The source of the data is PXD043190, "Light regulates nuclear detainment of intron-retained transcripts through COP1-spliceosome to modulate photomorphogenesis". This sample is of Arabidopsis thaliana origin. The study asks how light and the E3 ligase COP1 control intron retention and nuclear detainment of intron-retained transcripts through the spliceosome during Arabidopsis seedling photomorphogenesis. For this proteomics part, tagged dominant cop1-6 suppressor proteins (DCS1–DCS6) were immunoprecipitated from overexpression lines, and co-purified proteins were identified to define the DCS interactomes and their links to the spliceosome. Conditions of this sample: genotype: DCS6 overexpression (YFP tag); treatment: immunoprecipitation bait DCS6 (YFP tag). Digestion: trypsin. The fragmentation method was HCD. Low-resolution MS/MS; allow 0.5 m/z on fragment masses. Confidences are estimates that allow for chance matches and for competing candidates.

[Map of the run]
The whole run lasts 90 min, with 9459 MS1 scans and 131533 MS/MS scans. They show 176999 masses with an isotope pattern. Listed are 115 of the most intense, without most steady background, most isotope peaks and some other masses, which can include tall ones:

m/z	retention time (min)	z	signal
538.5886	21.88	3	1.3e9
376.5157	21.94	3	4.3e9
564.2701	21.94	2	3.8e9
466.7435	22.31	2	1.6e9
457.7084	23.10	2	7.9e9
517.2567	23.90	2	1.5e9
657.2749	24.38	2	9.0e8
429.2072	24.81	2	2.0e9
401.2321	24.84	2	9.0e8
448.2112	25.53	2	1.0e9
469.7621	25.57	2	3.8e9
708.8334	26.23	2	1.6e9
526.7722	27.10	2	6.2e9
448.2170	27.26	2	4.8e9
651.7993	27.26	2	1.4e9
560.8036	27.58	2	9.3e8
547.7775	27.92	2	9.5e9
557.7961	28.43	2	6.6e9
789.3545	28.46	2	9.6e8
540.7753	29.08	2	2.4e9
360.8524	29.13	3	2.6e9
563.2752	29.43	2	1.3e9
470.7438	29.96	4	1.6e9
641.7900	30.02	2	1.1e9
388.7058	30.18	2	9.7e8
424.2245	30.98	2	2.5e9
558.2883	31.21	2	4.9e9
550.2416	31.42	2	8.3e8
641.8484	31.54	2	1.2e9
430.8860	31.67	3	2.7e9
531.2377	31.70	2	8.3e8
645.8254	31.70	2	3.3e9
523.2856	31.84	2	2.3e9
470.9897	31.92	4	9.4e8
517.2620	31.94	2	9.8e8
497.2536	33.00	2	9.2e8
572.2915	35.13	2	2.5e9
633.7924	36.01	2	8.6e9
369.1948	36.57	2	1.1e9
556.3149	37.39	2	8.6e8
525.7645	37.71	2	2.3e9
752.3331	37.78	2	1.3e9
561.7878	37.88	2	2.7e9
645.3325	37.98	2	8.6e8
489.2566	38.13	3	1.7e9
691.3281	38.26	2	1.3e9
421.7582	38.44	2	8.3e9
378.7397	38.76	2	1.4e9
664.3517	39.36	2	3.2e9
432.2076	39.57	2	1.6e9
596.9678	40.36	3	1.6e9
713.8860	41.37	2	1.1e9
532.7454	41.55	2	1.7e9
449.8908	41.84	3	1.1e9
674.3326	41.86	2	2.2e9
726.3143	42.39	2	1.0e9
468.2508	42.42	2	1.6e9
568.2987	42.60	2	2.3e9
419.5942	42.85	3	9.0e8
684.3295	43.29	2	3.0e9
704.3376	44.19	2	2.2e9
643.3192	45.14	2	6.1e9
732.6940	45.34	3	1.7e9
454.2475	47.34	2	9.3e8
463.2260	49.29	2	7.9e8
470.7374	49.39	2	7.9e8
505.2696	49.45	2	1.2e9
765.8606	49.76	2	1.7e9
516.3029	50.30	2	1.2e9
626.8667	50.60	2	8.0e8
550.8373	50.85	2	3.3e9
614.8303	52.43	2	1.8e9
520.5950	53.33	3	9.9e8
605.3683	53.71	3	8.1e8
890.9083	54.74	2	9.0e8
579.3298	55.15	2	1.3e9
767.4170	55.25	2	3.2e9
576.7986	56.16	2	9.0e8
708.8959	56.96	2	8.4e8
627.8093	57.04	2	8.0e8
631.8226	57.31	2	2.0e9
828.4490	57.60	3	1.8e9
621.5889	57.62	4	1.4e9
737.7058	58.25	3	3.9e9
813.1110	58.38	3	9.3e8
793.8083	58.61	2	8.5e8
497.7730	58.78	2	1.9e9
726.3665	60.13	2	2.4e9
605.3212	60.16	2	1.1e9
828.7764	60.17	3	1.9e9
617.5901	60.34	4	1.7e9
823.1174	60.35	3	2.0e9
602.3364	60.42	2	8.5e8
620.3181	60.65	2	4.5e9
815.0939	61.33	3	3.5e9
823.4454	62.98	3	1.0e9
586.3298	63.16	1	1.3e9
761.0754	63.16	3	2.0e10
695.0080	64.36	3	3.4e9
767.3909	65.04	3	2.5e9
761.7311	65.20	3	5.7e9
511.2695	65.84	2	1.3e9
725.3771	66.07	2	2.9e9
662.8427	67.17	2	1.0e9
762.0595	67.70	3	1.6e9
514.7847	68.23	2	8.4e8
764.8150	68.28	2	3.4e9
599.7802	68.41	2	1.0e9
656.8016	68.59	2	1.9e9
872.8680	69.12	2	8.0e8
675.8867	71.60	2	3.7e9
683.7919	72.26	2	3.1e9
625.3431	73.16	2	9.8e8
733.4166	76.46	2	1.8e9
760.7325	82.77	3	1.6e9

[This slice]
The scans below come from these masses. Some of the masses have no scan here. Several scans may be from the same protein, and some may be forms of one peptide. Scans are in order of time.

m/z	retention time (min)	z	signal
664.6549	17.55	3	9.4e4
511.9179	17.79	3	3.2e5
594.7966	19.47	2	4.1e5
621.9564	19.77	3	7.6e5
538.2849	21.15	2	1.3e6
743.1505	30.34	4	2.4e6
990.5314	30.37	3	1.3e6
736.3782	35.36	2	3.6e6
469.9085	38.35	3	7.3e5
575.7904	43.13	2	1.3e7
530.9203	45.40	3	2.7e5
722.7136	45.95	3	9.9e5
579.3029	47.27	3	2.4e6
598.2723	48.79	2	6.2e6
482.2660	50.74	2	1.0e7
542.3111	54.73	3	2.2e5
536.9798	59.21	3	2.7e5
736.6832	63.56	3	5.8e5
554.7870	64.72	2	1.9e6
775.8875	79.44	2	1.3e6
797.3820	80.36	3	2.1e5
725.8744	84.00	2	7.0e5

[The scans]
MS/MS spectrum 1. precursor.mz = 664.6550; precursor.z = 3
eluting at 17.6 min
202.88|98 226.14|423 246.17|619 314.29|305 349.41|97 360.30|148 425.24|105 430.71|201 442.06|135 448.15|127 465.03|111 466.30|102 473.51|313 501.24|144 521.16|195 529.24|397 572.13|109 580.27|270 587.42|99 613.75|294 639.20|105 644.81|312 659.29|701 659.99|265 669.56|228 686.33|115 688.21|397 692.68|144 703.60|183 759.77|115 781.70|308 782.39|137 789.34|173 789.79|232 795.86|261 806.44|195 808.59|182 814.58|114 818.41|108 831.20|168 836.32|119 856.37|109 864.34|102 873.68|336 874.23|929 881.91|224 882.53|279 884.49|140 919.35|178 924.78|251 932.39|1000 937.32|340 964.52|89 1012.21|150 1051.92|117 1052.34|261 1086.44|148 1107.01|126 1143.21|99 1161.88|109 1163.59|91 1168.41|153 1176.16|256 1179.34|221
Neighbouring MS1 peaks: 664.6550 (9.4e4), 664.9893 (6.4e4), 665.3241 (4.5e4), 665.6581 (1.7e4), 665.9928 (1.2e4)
Marked peaks: y2 (246.17), y4 (448.15), b5 (501.24), b10++ (529.24), b6 (572.13), b12++ (644.81), b7 (686.33), y14++ (781.70), y7-NH3 (789.34), y7 (806.44), b8 (814.58), b16++ (874.23), y16++ (881.91), y17++ (932.39)
Top hit: KTEAAANKENETQESDVK, probability 99%

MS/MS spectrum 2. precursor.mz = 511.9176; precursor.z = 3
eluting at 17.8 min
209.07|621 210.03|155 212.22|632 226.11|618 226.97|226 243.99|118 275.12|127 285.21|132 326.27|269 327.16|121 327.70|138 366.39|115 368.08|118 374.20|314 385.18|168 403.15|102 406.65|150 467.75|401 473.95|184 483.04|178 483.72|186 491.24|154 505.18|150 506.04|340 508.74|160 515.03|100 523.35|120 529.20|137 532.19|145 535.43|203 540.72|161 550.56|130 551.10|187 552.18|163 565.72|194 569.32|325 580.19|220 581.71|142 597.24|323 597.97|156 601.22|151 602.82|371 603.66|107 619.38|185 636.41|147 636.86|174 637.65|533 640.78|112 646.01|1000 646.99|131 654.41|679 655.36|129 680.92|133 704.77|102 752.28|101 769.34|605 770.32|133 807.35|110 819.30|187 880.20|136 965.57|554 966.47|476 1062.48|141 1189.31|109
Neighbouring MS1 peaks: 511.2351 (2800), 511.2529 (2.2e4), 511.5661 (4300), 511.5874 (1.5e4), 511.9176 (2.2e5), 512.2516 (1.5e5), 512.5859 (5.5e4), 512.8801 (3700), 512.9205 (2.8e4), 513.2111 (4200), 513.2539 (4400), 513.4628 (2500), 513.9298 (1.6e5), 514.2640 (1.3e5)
Marked peaks: b2-H2O (226.11), b2 (243.99), y3 (275.12), b5++ (285.21), y6++ (327.70), b7-H2O++ (374.20), y7++ or y4-H2O (385.18), y4 (403.15), y9++ (483.72), p-H2O+++ (506.04), y10++ (540.72), b5 (569.32), y11++ (597.24), y6-H2O (636.41), y12++ (646.01), y6 (654.41), y6 isotope (655.36), y7 (769.34), y7 isotope (770.32), y9 (965.57)
Top hit: DKPNNPVDHNQGAK, probability 99%

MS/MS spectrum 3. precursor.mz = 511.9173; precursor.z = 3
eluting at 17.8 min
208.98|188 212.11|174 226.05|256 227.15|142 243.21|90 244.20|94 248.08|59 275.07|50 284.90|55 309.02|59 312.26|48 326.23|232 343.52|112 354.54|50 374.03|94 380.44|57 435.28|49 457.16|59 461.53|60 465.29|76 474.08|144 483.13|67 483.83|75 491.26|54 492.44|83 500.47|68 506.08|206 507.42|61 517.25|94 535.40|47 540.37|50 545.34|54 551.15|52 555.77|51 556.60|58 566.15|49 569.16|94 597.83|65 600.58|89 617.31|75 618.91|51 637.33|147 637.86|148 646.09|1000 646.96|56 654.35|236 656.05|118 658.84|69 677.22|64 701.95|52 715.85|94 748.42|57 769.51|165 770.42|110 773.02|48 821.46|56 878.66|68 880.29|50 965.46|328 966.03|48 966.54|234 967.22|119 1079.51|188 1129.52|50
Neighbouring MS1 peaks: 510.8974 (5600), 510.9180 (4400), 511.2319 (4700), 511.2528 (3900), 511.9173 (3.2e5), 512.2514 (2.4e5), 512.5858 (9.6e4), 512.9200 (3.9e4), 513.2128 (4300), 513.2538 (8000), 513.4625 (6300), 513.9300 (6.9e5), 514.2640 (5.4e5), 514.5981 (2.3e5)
The same precursor as scan 2 and at about the same time. Recurring here: scan 2's b2, b5, y3, y6, y9, y10++ and y12++.
Marked peaks: b2-H2O (226.05), b2 (244.20), y3 (275.07), p-H2O+++ (506.08), y5 (517.25), y10++ (540.37), b5-H2O (551.15), b10++ (566.15), b5 (569.16), y12++ (646.09), y6 (654.35), b12++ (658.84), b8 (880.29), y9 (965.46), y10 (1079.51)
Top hit: DKPNNPVDHNQGAK, probability 99%

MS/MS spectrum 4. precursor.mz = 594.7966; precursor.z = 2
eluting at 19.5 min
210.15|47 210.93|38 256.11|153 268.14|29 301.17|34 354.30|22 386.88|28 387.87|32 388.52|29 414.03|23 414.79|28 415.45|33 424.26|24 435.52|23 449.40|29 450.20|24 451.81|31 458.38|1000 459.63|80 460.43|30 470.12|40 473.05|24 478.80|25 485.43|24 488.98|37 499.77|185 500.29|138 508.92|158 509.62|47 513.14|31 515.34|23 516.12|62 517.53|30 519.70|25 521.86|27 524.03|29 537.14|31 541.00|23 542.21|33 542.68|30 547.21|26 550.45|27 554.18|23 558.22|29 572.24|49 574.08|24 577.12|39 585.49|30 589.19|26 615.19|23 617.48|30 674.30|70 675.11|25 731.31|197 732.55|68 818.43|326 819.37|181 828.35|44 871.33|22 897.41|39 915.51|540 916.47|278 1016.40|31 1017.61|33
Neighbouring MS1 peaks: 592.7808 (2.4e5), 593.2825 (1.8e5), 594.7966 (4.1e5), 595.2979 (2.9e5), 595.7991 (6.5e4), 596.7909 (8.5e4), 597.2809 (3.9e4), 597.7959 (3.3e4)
Marked peaks: b3-H2O (256.11), y3 (301.17), y11++ (458.38), y12-H2O++ (499.77), y12++ (508.92), b6 (515.34), b7-H2O (554.18), b7 (572.24), y8 (674.30), y8 isotope (675.11), y9 (731.31), y10 (818.43), y10 isotope (819.37), y11-H2O (897.41), y11 (915.51), y11 isotope (916.47), y12 (1016.40)
Top hit: ATTPSGGTGASGPK, probability 99%

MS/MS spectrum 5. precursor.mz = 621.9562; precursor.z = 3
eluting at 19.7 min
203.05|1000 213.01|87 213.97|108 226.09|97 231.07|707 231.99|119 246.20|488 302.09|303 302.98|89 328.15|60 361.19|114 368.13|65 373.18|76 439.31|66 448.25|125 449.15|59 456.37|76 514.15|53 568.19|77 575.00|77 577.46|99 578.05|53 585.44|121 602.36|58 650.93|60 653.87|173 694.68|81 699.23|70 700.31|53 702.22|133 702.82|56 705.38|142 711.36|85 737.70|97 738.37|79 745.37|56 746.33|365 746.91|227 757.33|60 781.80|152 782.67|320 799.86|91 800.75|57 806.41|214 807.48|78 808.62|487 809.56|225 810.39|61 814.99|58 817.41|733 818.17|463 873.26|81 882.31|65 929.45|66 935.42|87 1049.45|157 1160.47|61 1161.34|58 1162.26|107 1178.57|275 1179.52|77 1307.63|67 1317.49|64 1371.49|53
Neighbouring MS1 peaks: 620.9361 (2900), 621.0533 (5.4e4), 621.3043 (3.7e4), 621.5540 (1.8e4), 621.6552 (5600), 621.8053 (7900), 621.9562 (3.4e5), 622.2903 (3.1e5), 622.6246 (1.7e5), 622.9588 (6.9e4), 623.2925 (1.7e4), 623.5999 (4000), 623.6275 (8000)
Compared with scan 1, this peptide measures about 128.10 Da lighter. Shared peaks include scan 1's y2, y4, y7 and y14++. Moved by the same mass, divided by the ion's charge: that scan's b5 to 373.18 (b4 here), y16++ to 817.41 (y15++ here).
Marked peaks: a2 (203.05), b2-H2O (213.01), b2 (231.07), y2 (246.20), b3 (302.09), y3 (361.19), b4 (373.18), y4 (448.25), b9-H2O++ (456.37), y5 (577.46), y11++ (653.87), y6 (705.38), y13++ (746.33), y14++ (781.80), y7 (806.41), y7 isotope (807.48), y15-H2O++ (808.62), y15++ (817.41), b9 (929.45), y8 (935.42), y9 (1049.45), y10-H2O (1160.47), y10 (1178.57), y10 isotope (1179.52)
Top hit: TEAAANKENETQESDVK, probability 99%

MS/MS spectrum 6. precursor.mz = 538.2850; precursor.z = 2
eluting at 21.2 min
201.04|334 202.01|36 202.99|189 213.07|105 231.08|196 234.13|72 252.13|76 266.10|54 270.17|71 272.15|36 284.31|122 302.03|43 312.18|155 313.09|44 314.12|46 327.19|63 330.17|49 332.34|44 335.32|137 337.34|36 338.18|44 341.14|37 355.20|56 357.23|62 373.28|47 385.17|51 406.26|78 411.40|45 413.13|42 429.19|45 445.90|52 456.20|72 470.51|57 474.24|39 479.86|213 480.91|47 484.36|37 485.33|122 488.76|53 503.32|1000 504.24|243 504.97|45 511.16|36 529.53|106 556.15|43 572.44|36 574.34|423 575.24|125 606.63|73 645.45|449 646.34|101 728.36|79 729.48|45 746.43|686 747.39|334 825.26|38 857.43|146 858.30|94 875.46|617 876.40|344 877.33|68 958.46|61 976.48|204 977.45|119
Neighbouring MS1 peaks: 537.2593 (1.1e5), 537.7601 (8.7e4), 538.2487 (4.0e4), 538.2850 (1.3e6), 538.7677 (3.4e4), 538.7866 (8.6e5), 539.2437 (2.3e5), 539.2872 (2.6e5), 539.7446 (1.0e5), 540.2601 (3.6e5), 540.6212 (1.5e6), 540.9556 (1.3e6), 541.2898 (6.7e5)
Marked peaks: b2 (201.04), y2 (234.13), y5++ (252.13), b3-H2O (312.18), b3 (330.17), y3 (335.32), y4 (406.26), b4-H2O (413.13), a5 (474.24), y10-H2O++ (479.86), y5-H2O (485.33), y10++ (488.76), y5 (503.32), y5 isotope (504.24), p-H2O++ (529.53), y6 (574.34), y6 isotope (575.24), y7 (645.45), y7 isotope (646.34), y8-H2O (728.36), y8 (746.43), y8 isotope (747.39), y9-H2O (857.43), y9-H2O isotope (858.30), y9 (875.46), y9 isotope (876.40), y10-H2O (958.46), y10 (976.48), y10 isotope (977.45)
Top hit: VTETAAPATSK, probability 99%

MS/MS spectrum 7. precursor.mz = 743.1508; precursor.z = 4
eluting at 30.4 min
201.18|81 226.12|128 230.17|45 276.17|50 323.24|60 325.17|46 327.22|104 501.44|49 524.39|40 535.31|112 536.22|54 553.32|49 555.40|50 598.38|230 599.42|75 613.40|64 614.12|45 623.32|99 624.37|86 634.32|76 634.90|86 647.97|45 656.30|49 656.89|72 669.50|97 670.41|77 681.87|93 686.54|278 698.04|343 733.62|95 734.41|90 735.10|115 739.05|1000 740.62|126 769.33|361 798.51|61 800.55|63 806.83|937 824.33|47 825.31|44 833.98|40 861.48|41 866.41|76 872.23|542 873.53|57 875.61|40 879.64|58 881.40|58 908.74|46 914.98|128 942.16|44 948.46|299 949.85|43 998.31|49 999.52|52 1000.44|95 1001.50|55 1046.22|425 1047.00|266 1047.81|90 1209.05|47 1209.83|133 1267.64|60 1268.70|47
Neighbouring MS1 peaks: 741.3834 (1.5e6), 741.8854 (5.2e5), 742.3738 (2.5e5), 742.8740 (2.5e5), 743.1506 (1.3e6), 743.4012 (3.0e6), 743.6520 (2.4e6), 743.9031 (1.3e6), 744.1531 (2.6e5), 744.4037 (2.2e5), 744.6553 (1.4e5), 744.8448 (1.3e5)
Marked peaks: a2 (201.18), y2 (276.17), y4 (501.44), b5-H2O (535.31), b5 (553.32), y5 (598.38), y5 isotope (599.42), y11++ (634.32), y6 (669.50), b19+++ (686.54), y19+++ (698.04), p-H2O++++ (739.05), y20+++ (740.62), y14++ (769.33), y7 (798.51), y22+++ (806.83), b8-H2O (861.48), y24+++ (872.23), b8 (879.64), y17++ or a9 (948.46), y19++ (1046.22), y22++ (1209.05), y11 (1267.64), y11 isotope (1268.70)
Top hit: EVKPVPTKPVTQEPTAPKEDEAPPKEK, probability 99%

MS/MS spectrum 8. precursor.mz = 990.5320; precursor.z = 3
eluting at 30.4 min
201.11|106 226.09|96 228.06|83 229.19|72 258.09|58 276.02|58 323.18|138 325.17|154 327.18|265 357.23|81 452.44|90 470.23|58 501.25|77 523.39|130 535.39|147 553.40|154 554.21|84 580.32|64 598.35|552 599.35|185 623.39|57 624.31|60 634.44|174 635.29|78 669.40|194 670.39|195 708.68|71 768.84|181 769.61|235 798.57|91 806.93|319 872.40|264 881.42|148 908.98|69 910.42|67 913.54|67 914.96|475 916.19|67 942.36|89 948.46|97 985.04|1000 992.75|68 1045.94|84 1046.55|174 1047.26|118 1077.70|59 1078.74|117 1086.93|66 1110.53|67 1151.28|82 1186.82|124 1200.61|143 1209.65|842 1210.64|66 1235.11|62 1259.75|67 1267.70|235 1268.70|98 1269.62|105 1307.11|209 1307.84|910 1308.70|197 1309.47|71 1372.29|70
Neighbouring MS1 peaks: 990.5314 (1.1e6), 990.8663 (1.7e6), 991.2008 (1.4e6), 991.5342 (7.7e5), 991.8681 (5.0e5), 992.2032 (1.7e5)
Same neutral mass as scan 7, at another charge and at about the same time. The peaks in common include scan 7's y4, y5, y6, y7, y11, y11++, y14++ and y19++.
Marked peaks: a2 (201.11), b4++ (228.06), y2-H2O (258.09), y2 (276.02), b3 (357.23), y4 (501.25), b5-H2O (535.39), b5 (553.40), y5-H2O (580.32), y5 (598.35), y5 isotope (599.35), y11++ (634.44), y6 (669.40), y14++ (768.84), y7 (798.57), y8 (913.54), y25+++ (914.96), y17++ (948.46), y19++ (1045.94), b20-H2O++ (1077.70), b20++ (1086.93), y20++ (1110.53), b21++ (1151.28), b22++ (1186.82), b23++ (1235.11), y11 (1267.70), y11 isotope (1268.70), y24++ (1307.11)
Top hit: EVKPVPTKPVTQEPTAPKEDEAPPKEK, probability 99%

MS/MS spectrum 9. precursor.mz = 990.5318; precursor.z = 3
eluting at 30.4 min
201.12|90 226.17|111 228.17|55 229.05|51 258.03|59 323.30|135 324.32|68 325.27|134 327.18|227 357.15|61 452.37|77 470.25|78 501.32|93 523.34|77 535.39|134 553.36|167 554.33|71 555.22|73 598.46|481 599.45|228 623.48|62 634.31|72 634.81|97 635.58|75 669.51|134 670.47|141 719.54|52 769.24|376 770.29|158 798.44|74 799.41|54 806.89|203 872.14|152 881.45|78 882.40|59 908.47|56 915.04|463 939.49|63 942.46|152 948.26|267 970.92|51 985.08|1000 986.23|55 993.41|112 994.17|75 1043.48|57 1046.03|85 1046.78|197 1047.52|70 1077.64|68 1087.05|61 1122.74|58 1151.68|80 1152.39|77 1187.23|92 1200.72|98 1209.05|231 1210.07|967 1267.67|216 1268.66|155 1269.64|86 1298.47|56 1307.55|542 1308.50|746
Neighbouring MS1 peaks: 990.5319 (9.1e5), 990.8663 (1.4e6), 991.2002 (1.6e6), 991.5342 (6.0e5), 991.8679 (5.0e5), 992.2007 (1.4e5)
Same neutral mass as scan 7, in a different charge state and at about the same time. The peaks in common include that scan's y6, y7, y11, y11++, y14++, y19++, y22++ and y24+++.
Marked peaks: a2 (201.12), b3 (357.15), y4 (501.32), b5-H2O (535.39), b5 (553.36), b5 isotope (554.33), y5 (598.46), y5 isotope (599.45), y11++ (634.31), y6 (669.51), y14++ (769.24), y7 (798.44), y24+++ (872.14), y17++ (948.26), y19++ (1046.03), b20-H2O++ (1077.64), y22++ (1209.05), y11 (1267.67), y11 isotope (1268.66), y24++ (1307.55)
Top hit: EVKPVPTKPVTQEPTAPKEDEAPPKEK, probability 90%

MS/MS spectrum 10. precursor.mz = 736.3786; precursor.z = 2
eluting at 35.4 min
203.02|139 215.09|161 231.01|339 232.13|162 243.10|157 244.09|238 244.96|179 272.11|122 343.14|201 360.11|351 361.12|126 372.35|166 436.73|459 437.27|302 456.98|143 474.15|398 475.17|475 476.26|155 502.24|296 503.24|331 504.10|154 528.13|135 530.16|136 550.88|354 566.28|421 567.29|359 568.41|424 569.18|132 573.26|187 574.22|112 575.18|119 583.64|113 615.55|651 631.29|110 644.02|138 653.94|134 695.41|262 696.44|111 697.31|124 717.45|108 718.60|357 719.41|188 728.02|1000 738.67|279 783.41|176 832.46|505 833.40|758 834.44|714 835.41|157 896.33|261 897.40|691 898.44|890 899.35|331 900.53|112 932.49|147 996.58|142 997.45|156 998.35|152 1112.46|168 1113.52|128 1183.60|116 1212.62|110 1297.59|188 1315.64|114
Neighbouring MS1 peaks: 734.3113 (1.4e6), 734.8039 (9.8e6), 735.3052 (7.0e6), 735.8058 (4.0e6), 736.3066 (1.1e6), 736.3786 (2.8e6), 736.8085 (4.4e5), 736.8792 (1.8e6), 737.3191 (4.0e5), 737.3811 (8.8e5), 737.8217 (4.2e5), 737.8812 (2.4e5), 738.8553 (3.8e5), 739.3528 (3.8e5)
Marked peaks: a2 (215.09), b2 (243.10), y2-NH3 (272.11), y3-NH3 (343.14), y3 (360.11), b3 (372.35), y7++ (436.73), y9++ (550.88), y10++ (615.55), b9 (1112.46), b9 isotope (1113.52), b10 (1183.60), y10-NH3 (1212.62), b11 (1297.59)
Top hit: LEELDRENLANR, probability 80%

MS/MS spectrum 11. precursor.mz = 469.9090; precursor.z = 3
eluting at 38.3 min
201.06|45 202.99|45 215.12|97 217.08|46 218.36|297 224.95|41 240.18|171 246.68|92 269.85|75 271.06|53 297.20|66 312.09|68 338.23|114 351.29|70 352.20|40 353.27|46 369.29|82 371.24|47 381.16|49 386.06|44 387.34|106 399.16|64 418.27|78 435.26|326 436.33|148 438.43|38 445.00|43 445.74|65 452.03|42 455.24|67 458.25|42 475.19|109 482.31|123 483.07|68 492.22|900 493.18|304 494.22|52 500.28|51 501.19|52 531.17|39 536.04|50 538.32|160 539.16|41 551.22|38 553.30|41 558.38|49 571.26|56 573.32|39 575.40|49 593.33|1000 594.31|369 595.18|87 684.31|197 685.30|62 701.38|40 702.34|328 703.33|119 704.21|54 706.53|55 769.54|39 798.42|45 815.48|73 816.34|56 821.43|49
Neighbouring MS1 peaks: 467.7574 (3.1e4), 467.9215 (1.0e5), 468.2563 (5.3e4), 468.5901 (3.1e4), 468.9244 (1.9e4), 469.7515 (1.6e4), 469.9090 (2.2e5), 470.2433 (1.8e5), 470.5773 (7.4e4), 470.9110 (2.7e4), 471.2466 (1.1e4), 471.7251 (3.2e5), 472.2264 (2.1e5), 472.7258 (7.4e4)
Marked peaks: y3++ (218.36), b2-H2O (240.18), y4++ (246.68), y2 (338.23), b3-H2O (369.29), b3 (387.34), y3-NH3 (418.27), y3 (435.26), y4-NH3 (475.19), b4-H2O (482.31), y4 (492.22), y4 isotope (493.18), b4 (500.28), y5 (593.33), y5 isotope (594.31), b6-H2O (684.31), b6 (702.34), b6 isotope (703.33), b7 (815.48), y7 (821.43)
Top hit: EKEISDITGPYR, probability 99%

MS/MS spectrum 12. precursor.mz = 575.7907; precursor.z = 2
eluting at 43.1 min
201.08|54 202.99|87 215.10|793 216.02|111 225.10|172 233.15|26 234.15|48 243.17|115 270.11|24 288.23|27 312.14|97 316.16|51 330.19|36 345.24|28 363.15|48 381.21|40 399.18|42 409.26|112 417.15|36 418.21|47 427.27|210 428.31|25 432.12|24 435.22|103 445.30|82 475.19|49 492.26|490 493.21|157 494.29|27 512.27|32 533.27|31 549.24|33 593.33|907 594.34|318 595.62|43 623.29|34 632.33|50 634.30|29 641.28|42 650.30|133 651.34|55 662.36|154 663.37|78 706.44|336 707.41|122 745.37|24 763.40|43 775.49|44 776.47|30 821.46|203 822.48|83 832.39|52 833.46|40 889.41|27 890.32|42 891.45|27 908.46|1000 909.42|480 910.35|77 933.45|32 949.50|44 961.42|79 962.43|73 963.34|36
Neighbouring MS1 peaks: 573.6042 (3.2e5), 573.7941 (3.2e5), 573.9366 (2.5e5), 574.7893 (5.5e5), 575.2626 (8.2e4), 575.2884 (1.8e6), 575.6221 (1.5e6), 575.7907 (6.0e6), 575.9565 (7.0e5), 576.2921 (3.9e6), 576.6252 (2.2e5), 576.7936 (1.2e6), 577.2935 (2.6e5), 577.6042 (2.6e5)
Relative to scan 11, this peptide measures about 257.14 Da lighter. Recurring here: that scan's y3, y4, y5 and y7. Moved by the same mass: scan 11's b4 to 243.17 (b2 here), b6 to 445.30 (b4 here).
Marked peaks: a2 (215.10), b2-H2O (225.10), b2 (243.17), b3-H2O (312.14), b3 (330.19), y3-NH3 (418.21), b4-H2O (427.27), b4-H2O isotope (428.31), y3 (435.22), b4 (445.30), y4 (492.26), y4 isotope (493.21), y5 (593.33), y5 isotope (594.34), b6-H2O (641.28), y6 (706.44), y6 isotope (707.41), y7 (821.46), y7 isotope (822.48), y8 (908.46), y8 isotope (909.42)
Top hit: EISDITGPYR, probability 99%

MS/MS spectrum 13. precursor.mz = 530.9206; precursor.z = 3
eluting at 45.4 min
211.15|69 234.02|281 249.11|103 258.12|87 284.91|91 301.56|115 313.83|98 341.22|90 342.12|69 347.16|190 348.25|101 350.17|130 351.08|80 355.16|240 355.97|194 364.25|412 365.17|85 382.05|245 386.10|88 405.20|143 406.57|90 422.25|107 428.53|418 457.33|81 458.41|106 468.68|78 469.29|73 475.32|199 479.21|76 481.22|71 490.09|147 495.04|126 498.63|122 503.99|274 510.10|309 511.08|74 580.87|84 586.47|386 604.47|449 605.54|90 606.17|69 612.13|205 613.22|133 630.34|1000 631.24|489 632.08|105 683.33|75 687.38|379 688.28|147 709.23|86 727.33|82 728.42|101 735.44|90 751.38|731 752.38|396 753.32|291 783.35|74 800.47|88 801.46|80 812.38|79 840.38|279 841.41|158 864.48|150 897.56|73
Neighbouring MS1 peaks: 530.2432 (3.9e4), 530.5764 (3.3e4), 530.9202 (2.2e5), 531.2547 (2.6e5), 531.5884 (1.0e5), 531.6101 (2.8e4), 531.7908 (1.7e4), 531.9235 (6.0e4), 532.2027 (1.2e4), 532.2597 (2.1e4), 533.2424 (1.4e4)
Marked peaks: y2 (234.02), y3 (347.16), b6++ (364.25), b3 (382.05), y4-H2O (457.33), y4 (475.32), y8++ (481.22), y5 (604.47), b5 (630.34), b5 isotope (631.24), b6 (727.33), y6 (751.38), y6 isotope (752.38), b7 (840.38), b7 isotope (841.41), y7 (864.48)
Top hit: DEHFTPLM(+15.99)EQISK, probability 99%

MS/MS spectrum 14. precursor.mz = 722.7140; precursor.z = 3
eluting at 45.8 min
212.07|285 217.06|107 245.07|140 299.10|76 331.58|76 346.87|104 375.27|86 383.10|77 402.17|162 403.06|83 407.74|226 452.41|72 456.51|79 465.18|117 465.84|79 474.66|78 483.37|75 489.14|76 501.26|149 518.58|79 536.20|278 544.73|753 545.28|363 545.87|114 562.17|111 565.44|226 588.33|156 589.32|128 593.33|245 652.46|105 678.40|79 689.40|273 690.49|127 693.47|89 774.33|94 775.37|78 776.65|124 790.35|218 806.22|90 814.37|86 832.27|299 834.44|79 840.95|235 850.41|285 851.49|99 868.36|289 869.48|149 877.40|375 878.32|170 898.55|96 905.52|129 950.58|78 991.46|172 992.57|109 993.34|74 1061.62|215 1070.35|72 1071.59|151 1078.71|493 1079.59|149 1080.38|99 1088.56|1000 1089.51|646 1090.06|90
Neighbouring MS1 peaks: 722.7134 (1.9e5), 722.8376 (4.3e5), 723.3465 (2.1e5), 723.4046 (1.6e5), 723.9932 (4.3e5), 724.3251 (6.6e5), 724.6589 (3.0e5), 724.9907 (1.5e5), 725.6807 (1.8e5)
Marked peaks: a2 (217.06), b2 (245.07), y4 (402.17), y5 (501.26), y11++ (544.73), y6 (588.33), y7 (689.40), y7 isotope (690.49), y14++ (693.47), y8 (790.35), y17++ (840.95), b8-H2O (850.41), b8-H2O isotope (851.49), b8 (868.36), b8 isotope (869.48), y9 (877.40), y9 isotope (878.32), y10 (991.46), y10 isotope (992.57), b10 (1078.71), b10 isotope (1079.59), y11 (1088.56), y11 isotope (1089.51)
Top hit: EDLKPPTSPIPNSTTSVSPAK, probability 99%

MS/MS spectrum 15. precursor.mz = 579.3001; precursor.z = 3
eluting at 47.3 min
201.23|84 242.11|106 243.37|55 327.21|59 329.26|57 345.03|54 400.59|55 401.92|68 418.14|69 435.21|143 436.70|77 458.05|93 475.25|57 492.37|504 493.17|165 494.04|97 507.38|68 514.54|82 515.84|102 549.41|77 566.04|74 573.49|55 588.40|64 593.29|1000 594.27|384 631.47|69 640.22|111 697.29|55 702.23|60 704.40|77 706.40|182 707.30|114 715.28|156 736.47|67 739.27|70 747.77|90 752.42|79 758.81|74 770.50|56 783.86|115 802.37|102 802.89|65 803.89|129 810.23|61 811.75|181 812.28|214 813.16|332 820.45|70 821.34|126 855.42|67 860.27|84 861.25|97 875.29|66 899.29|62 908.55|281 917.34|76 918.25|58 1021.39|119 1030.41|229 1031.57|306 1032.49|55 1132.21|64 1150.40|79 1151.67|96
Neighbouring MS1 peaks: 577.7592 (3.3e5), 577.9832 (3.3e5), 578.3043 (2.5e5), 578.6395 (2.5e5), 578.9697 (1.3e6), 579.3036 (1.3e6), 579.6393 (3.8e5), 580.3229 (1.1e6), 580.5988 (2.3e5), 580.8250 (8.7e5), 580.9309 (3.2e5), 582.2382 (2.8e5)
Compared with scan 11, the neutral mass is about 328.17 Da heavier. Recurring here: scan 11's y3, y4, y5 and y7. Shifted by that mass: scan 11's b3 to 715.28 (b7 here), b6 to 1030.41 (b10 here).
Marked peaks: b3 (242.11), b4 (329.26), y3-NH3 (418.14), y3 (435.21), b5 or b9++ (458.05), y4-NH3 (475.25), y4 (492.37), y4 isotope (493.17), b10++ (515.84), p-H2O+++ (573.49), y5 (593.29), y5 isotope (594.27), y11++ (640.22), b7-H2O (697.29), y12++ (704.40), y6 (706.40), b7 (715.28), y13++ (747.77), y14++ (783.86), y15++ (812.28), y7 (821.34), y8 (908.55), y9 (1021.39), b10 (1030.41), y10 (1150.40)
Top hit: IGASEKEISDITGPYR, probability 99%

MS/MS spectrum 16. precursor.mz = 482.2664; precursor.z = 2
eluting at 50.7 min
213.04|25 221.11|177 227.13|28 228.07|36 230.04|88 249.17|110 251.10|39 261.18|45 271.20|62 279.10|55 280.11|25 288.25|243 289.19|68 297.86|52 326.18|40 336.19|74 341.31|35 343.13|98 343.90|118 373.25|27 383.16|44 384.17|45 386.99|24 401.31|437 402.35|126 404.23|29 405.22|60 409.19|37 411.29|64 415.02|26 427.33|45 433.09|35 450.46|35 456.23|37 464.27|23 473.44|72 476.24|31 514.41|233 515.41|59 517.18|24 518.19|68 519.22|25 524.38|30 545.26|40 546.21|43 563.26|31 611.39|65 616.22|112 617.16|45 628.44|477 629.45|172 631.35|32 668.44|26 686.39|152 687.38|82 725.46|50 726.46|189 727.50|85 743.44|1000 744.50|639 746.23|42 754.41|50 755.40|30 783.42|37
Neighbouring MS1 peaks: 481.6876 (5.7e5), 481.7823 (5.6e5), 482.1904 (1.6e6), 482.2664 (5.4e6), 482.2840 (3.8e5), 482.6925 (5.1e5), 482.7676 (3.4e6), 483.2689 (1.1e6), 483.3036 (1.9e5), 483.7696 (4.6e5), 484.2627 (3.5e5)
Marked peaks: b2 (221.11), y2-NH3 (271.20), y2 (288.25), b3 (336.19), y3 (401.31), y3 isotope (402.35), y4 (514.41), y4 isotope (515.41), b5-H2O (545.26), b5-NH3 (546.21), b5 (563.26), y5-NH3 (611.39), y5 (628.44), y5 isotope (629.45), y6-H2O (725.46), y6-NH3 (726.46), y6-NH3 isotope (727.50), y6 (743.44)
Top hit: GYDNLILR, probability 99%

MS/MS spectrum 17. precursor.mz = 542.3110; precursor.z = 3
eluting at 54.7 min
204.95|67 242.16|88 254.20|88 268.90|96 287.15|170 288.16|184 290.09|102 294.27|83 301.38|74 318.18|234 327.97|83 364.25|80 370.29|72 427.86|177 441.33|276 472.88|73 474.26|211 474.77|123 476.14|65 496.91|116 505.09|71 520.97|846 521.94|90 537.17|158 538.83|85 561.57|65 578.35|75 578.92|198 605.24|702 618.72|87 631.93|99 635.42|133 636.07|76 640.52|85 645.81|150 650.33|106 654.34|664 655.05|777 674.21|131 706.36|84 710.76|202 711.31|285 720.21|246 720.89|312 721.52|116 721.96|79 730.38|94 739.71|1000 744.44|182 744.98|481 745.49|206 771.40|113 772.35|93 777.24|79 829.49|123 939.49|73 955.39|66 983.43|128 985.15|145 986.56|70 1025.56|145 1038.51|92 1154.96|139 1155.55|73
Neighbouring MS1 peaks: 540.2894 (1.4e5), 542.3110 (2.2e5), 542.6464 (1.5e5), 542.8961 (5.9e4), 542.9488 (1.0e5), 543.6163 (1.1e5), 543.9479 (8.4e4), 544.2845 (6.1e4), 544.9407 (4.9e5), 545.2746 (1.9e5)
Marked peaks: b2 (204.95), y2 (288.16), a3 (290.09), y5++ (294.27), b3 (318.18), b8++ (427.86), y4 (474.26), b9++ (476.14), y11++ or b12++ (605.24), y12++ (654.34), y6 (674.21), y13++ (711.31), y14++ (739.71), y7 (771.40), y9 (939.49), b10 (1038.51)
Top hit: M(+15.99)GLVLRPAPSIGELR, probability 99%

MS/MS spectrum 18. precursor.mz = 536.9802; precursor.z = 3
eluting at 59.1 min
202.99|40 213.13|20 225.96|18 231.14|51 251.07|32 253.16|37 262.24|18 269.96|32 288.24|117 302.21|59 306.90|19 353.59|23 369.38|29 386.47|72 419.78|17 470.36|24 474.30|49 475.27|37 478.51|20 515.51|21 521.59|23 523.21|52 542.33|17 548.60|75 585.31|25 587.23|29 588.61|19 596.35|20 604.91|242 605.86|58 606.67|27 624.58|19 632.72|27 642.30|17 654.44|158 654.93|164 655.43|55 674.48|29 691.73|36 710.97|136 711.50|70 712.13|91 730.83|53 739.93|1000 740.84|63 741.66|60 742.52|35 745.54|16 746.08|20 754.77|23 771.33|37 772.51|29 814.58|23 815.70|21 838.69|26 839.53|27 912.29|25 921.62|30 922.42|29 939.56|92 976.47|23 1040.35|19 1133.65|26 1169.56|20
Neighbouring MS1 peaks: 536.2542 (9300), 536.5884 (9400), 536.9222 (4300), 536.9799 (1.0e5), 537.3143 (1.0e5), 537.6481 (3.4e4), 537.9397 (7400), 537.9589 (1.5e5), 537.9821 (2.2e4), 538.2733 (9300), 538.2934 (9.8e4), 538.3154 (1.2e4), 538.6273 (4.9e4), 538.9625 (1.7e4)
Relative to scan 17, the neutral mass is about 15.99 Da lighter. Shared peaks include that scan's y2, y4, y6, y9, y12++, y13++ and y14++. Moved by the same mass: scan 17's b3 to 302.21.
Marked peaks: y2 (288.24), b3 (302.21), y7++ (386.47), y9++ (470.36), y4 (474.30), y11++ (604.91), y12++ (654.44), y6 (674.48), y13++ (710.97), y14++ (739.93), y9 (939.56)
Top hit: MGLVLRPAPSIGELR, probability 99%

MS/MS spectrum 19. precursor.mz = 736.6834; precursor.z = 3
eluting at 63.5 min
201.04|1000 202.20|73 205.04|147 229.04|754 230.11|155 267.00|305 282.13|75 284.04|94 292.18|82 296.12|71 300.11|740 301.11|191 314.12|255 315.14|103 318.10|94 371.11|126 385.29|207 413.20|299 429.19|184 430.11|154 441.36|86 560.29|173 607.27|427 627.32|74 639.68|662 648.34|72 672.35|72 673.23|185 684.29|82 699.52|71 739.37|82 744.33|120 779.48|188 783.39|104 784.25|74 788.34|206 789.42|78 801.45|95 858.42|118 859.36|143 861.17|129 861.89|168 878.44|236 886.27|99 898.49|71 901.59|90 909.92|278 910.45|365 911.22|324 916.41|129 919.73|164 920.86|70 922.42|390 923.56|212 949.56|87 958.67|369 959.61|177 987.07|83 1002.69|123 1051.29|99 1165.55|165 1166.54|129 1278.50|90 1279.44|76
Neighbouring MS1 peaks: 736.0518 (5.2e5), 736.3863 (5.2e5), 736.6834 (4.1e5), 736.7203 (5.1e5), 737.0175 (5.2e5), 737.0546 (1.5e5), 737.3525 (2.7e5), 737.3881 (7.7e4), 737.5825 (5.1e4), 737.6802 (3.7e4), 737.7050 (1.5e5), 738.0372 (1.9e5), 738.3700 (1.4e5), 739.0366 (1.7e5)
Marked peaks: a2 (201.04), b2 (229.04), y2 (267.00), b3-H2O (282.13), b3 (300.11), b4 (371.11), y4 (441.36), y6 (627.32), y12++ (639.68), b7 (684.29), b8 (783.39), y16-H2O++ (861.89), y17-H2O++ (910.45), y17++ (919.73), y9 (922.42), y9 isotope (923.56), y11 (1165.55), y11 isotope (1166.54), y12 (1278.50), y12 isotope (1279.44)
Top hit: DLAAPTDVFIDKPPTGESSTM(+15.99), probability 99%

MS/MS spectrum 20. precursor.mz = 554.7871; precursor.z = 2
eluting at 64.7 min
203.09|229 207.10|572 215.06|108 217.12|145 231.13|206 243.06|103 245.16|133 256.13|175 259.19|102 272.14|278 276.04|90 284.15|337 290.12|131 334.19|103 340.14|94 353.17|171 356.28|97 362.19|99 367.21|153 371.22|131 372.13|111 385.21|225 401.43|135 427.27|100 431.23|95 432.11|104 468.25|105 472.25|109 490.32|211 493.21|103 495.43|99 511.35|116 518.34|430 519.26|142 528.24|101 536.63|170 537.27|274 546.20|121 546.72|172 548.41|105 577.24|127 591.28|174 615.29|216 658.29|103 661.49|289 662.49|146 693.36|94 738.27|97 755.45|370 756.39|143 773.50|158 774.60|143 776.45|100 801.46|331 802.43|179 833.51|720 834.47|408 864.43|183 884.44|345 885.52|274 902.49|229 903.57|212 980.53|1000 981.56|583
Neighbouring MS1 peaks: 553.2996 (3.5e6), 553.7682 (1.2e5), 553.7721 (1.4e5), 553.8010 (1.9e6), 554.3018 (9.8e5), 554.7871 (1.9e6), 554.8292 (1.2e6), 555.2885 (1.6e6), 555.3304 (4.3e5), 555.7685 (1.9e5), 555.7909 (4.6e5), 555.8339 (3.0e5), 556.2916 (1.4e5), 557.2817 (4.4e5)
Marked peaks: y2 (207.10), y3-H2O (290.12), b3-H2O (353.17), b3 (371.22), b4 (518.34), b4 isotope (519.26), y5 (591.28), b5 (615.29), y6 (738.27), b6 (801.46), b6 isotope (802.43), b7-H2O (884.44), b7 (902.49), y8 (980.53), y8 isotope (981.56)
Top hit: KLEFPWTTS, probability 99%

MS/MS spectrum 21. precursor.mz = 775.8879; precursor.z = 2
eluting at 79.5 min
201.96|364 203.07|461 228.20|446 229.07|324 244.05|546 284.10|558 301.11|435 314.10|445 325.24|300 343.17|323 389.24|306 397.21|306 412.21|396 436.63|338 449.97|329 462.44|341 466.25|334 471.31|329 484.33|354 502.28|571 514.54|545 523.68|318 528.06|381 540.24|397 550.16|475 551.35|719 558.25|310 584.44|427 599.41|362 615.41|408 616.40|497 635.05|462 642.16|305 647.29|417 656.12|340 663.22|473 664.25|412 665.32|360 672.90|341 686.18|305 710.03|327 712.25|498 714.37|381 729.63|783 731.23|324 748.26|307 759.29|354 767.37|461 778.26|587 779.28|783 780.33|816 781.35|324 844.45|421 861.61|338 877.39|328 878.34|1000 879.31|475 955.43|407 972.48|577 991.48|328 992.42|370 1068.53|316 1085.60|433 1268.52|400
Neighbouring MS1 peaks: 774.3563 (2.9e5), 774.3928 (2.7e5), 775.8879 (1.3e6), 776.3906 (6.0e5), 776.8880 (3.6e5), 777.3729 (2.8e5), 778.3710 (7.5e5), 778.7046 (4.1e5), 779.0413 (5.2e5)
Marked peaks: b2 (203.07), b4 (389.24), y4 (466.25), b5 (502.28), b6 (616.40), b8 (844.45), b9 (972.48), b10 (1085.60)
Top hit: TTEGLNLDQLNSVF, probability 99%

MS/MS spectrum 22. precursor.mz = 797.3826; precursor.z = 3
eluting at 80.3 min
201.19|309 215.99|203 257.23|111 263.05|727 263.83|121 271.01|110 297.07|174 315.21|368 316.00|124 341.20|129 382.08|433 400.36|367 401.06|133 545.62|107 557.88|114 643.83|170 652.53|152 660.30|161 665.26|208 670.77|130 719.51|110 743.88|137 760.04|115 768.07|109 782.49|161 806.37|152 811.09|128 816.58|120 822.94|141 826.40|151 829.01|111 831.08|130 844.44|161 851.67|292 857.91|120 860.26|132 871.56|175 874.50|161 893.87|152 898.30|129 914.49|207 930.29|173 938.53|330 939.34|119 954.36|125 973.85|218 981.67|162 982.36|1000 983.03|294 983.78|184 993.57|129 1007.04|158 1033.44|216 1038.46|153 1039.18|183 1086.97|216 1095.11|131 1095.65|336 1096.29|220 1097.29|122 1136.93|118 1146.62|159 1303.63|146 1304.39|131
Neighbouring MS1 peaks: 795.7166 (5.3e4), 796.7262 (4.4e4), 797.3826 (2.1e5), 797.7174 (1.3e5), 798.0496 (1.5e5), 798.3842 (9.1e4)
Marked peaks: b2 (201.19), y2 (263.05), b3-H2O (297.07), b3 (315.21), y3-H2O (382.08), y3 (400.36), y5 (660.30), y13++ (816.58), b8 (860.26), y15++ (938.53), y16++ (982.36), y8 (1033.44), y17++ (1038.46), y18++ (1095.65)
Top hit: VTNLSEDTREPDLMELFHPF, probability 99%

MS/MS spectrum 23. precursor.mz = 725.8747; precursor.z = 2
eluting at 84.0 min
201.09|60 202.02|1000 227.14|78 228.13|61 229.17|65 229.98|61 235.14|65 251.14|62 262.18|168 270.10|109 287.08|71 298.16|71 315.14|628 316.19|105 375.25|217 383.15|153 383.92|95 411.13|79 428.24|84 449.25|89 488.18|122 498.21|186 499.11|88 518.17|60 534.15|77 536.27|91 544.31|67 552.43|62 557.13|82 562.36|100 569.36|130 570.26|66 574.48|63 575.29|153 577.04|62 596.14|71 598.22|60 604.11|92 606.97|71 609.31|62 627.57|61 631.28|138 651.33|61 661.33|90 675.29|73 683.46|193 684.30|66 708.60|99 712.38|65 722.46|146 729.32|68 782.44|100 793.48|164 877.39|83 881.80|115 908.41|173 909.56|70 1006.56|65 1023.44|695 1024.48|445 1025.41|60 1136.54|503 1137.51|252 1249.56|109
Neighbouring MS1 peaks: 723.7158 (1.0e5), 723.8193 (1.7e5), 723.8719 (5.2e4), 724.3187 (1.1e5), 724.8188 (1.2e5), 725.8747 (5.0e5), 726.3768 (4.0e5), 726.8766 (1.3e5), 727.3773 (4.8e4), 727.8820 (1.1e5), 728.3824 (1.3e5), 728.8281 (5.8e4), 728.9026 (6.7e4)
Marked peaks: b2 (202.02), y2 (262.18), a3 (287.08), b3-NH3 (298.16), b3 (315.14), y3 (375.25), b4-NH3 (411.13), b4 (428.24), y4 (488.18), y5 (575.29), b7-NH3 (712.38), y6 (722.46), b7 (729.32), y7 (793.48), y8 (908.41), y8 isotope (909.56), y9 (1023.44), y9 isotope (1024.48), y10 (1136.54), y10 isotope (1137.51), y11 (1249.56)
Top hit: SNLIDDAFSILDK, probability 99%

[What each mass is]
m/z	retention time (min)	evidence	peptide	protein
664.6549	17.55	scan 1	KTEAAANKENETQESDVK	hypothetical protein (A0A7G2DUV9)
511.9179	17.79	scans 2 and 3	DKPNNPVDHNQGAK	hypothetical protein (A0A7G2DUV9)
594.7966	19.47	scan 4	ATTPSGGTGASGPK	MSI4
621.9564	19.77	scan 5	TEAAANKENETQESDVK	hypothetical protein (A0A7G2DUV9)
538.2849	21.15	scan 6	VTETAAPATSK	TIC62
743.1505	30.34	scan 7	EVKPVPTKPVTQEPTAPKEDEAPPKEK	TIC62
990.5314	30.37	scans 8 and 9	EVKPVPTKPVTQEPTAPKEDEAPPKEK	TIC62
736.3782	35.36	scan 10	LEELDRENLANR (uncertain)	SYP132, if the peptide is right
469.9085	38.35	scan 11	EKEISDITGPYR	TIC62
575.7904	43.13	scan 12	EISDITGPYR	TIC62
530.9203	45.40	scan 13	DEHFTPLM(+15.99)EQISK	At3g07680
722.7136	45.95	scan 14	EDLKPPTSPIPNSTTSVSPAK	TIC62
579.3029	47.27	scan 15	IGASEKEISDITGPYR	TIC62
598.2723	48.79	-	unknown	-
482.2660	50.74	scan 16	GYDNLILR	EIF3G1
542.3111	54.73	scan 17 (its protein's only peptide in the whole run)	M(+15.99)GLVLRPAPSIGELR	Alpha/beta-Hydrolases superfamily protein (F4JKN4) (rests on one peptide)
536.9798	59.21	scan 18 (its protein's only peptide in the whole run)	MGLVLRPAPSIGELR	Alpha/beta-Hydrolases superfamily protein (F4JKN4) (rests on one peptide)
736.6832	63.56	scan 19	DLAAPTDVFIDKPPTGESSTM(+15.99)	EIF3G1
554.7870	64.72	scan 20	KLEFPWTTS	EMB2750
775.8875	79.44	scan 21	TTEGLNLDQLNSVF	SNAT2
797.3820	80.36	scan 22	VTNLSEDTREPDLMELFHPF	EIF3G1
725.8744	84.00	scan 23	SNLIDDAFSILDK	EMB2750

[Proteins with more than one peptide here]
- Scans 1, 2, 3 and 5: 3 peptides of hypothetical protein (AT9943_LOCUS1325, A0A7G2DUV9). These scans cover residues 383-396 and 757-774 of its 814 residues.
- Scans 6, 7, 8, 9, 11, 12, 14 and 15: 6 peptides of Protein TIC 62, chloroplastic (TIC62, Q8H0U5). These scans cover residues 170-185, 344-370, 384-404 and 519-529 of its 641 residues.
- Scans 16, 19 and 22: 3 peptides of Eukaryotic translation initiation factor 3 subunit G (EIF3G1, F4J6A1). These scans cover residues 184-204, 244-263 and 305-312 of its 321 residues.
- Scans 20 and 23: 2 peptides of Pentatricopeptide repeat-containing protein At3g06430, chloroplastic (EMB2750, Q9SQU6). These scans cover residues 172-184 and 329-337 of its 486 residues.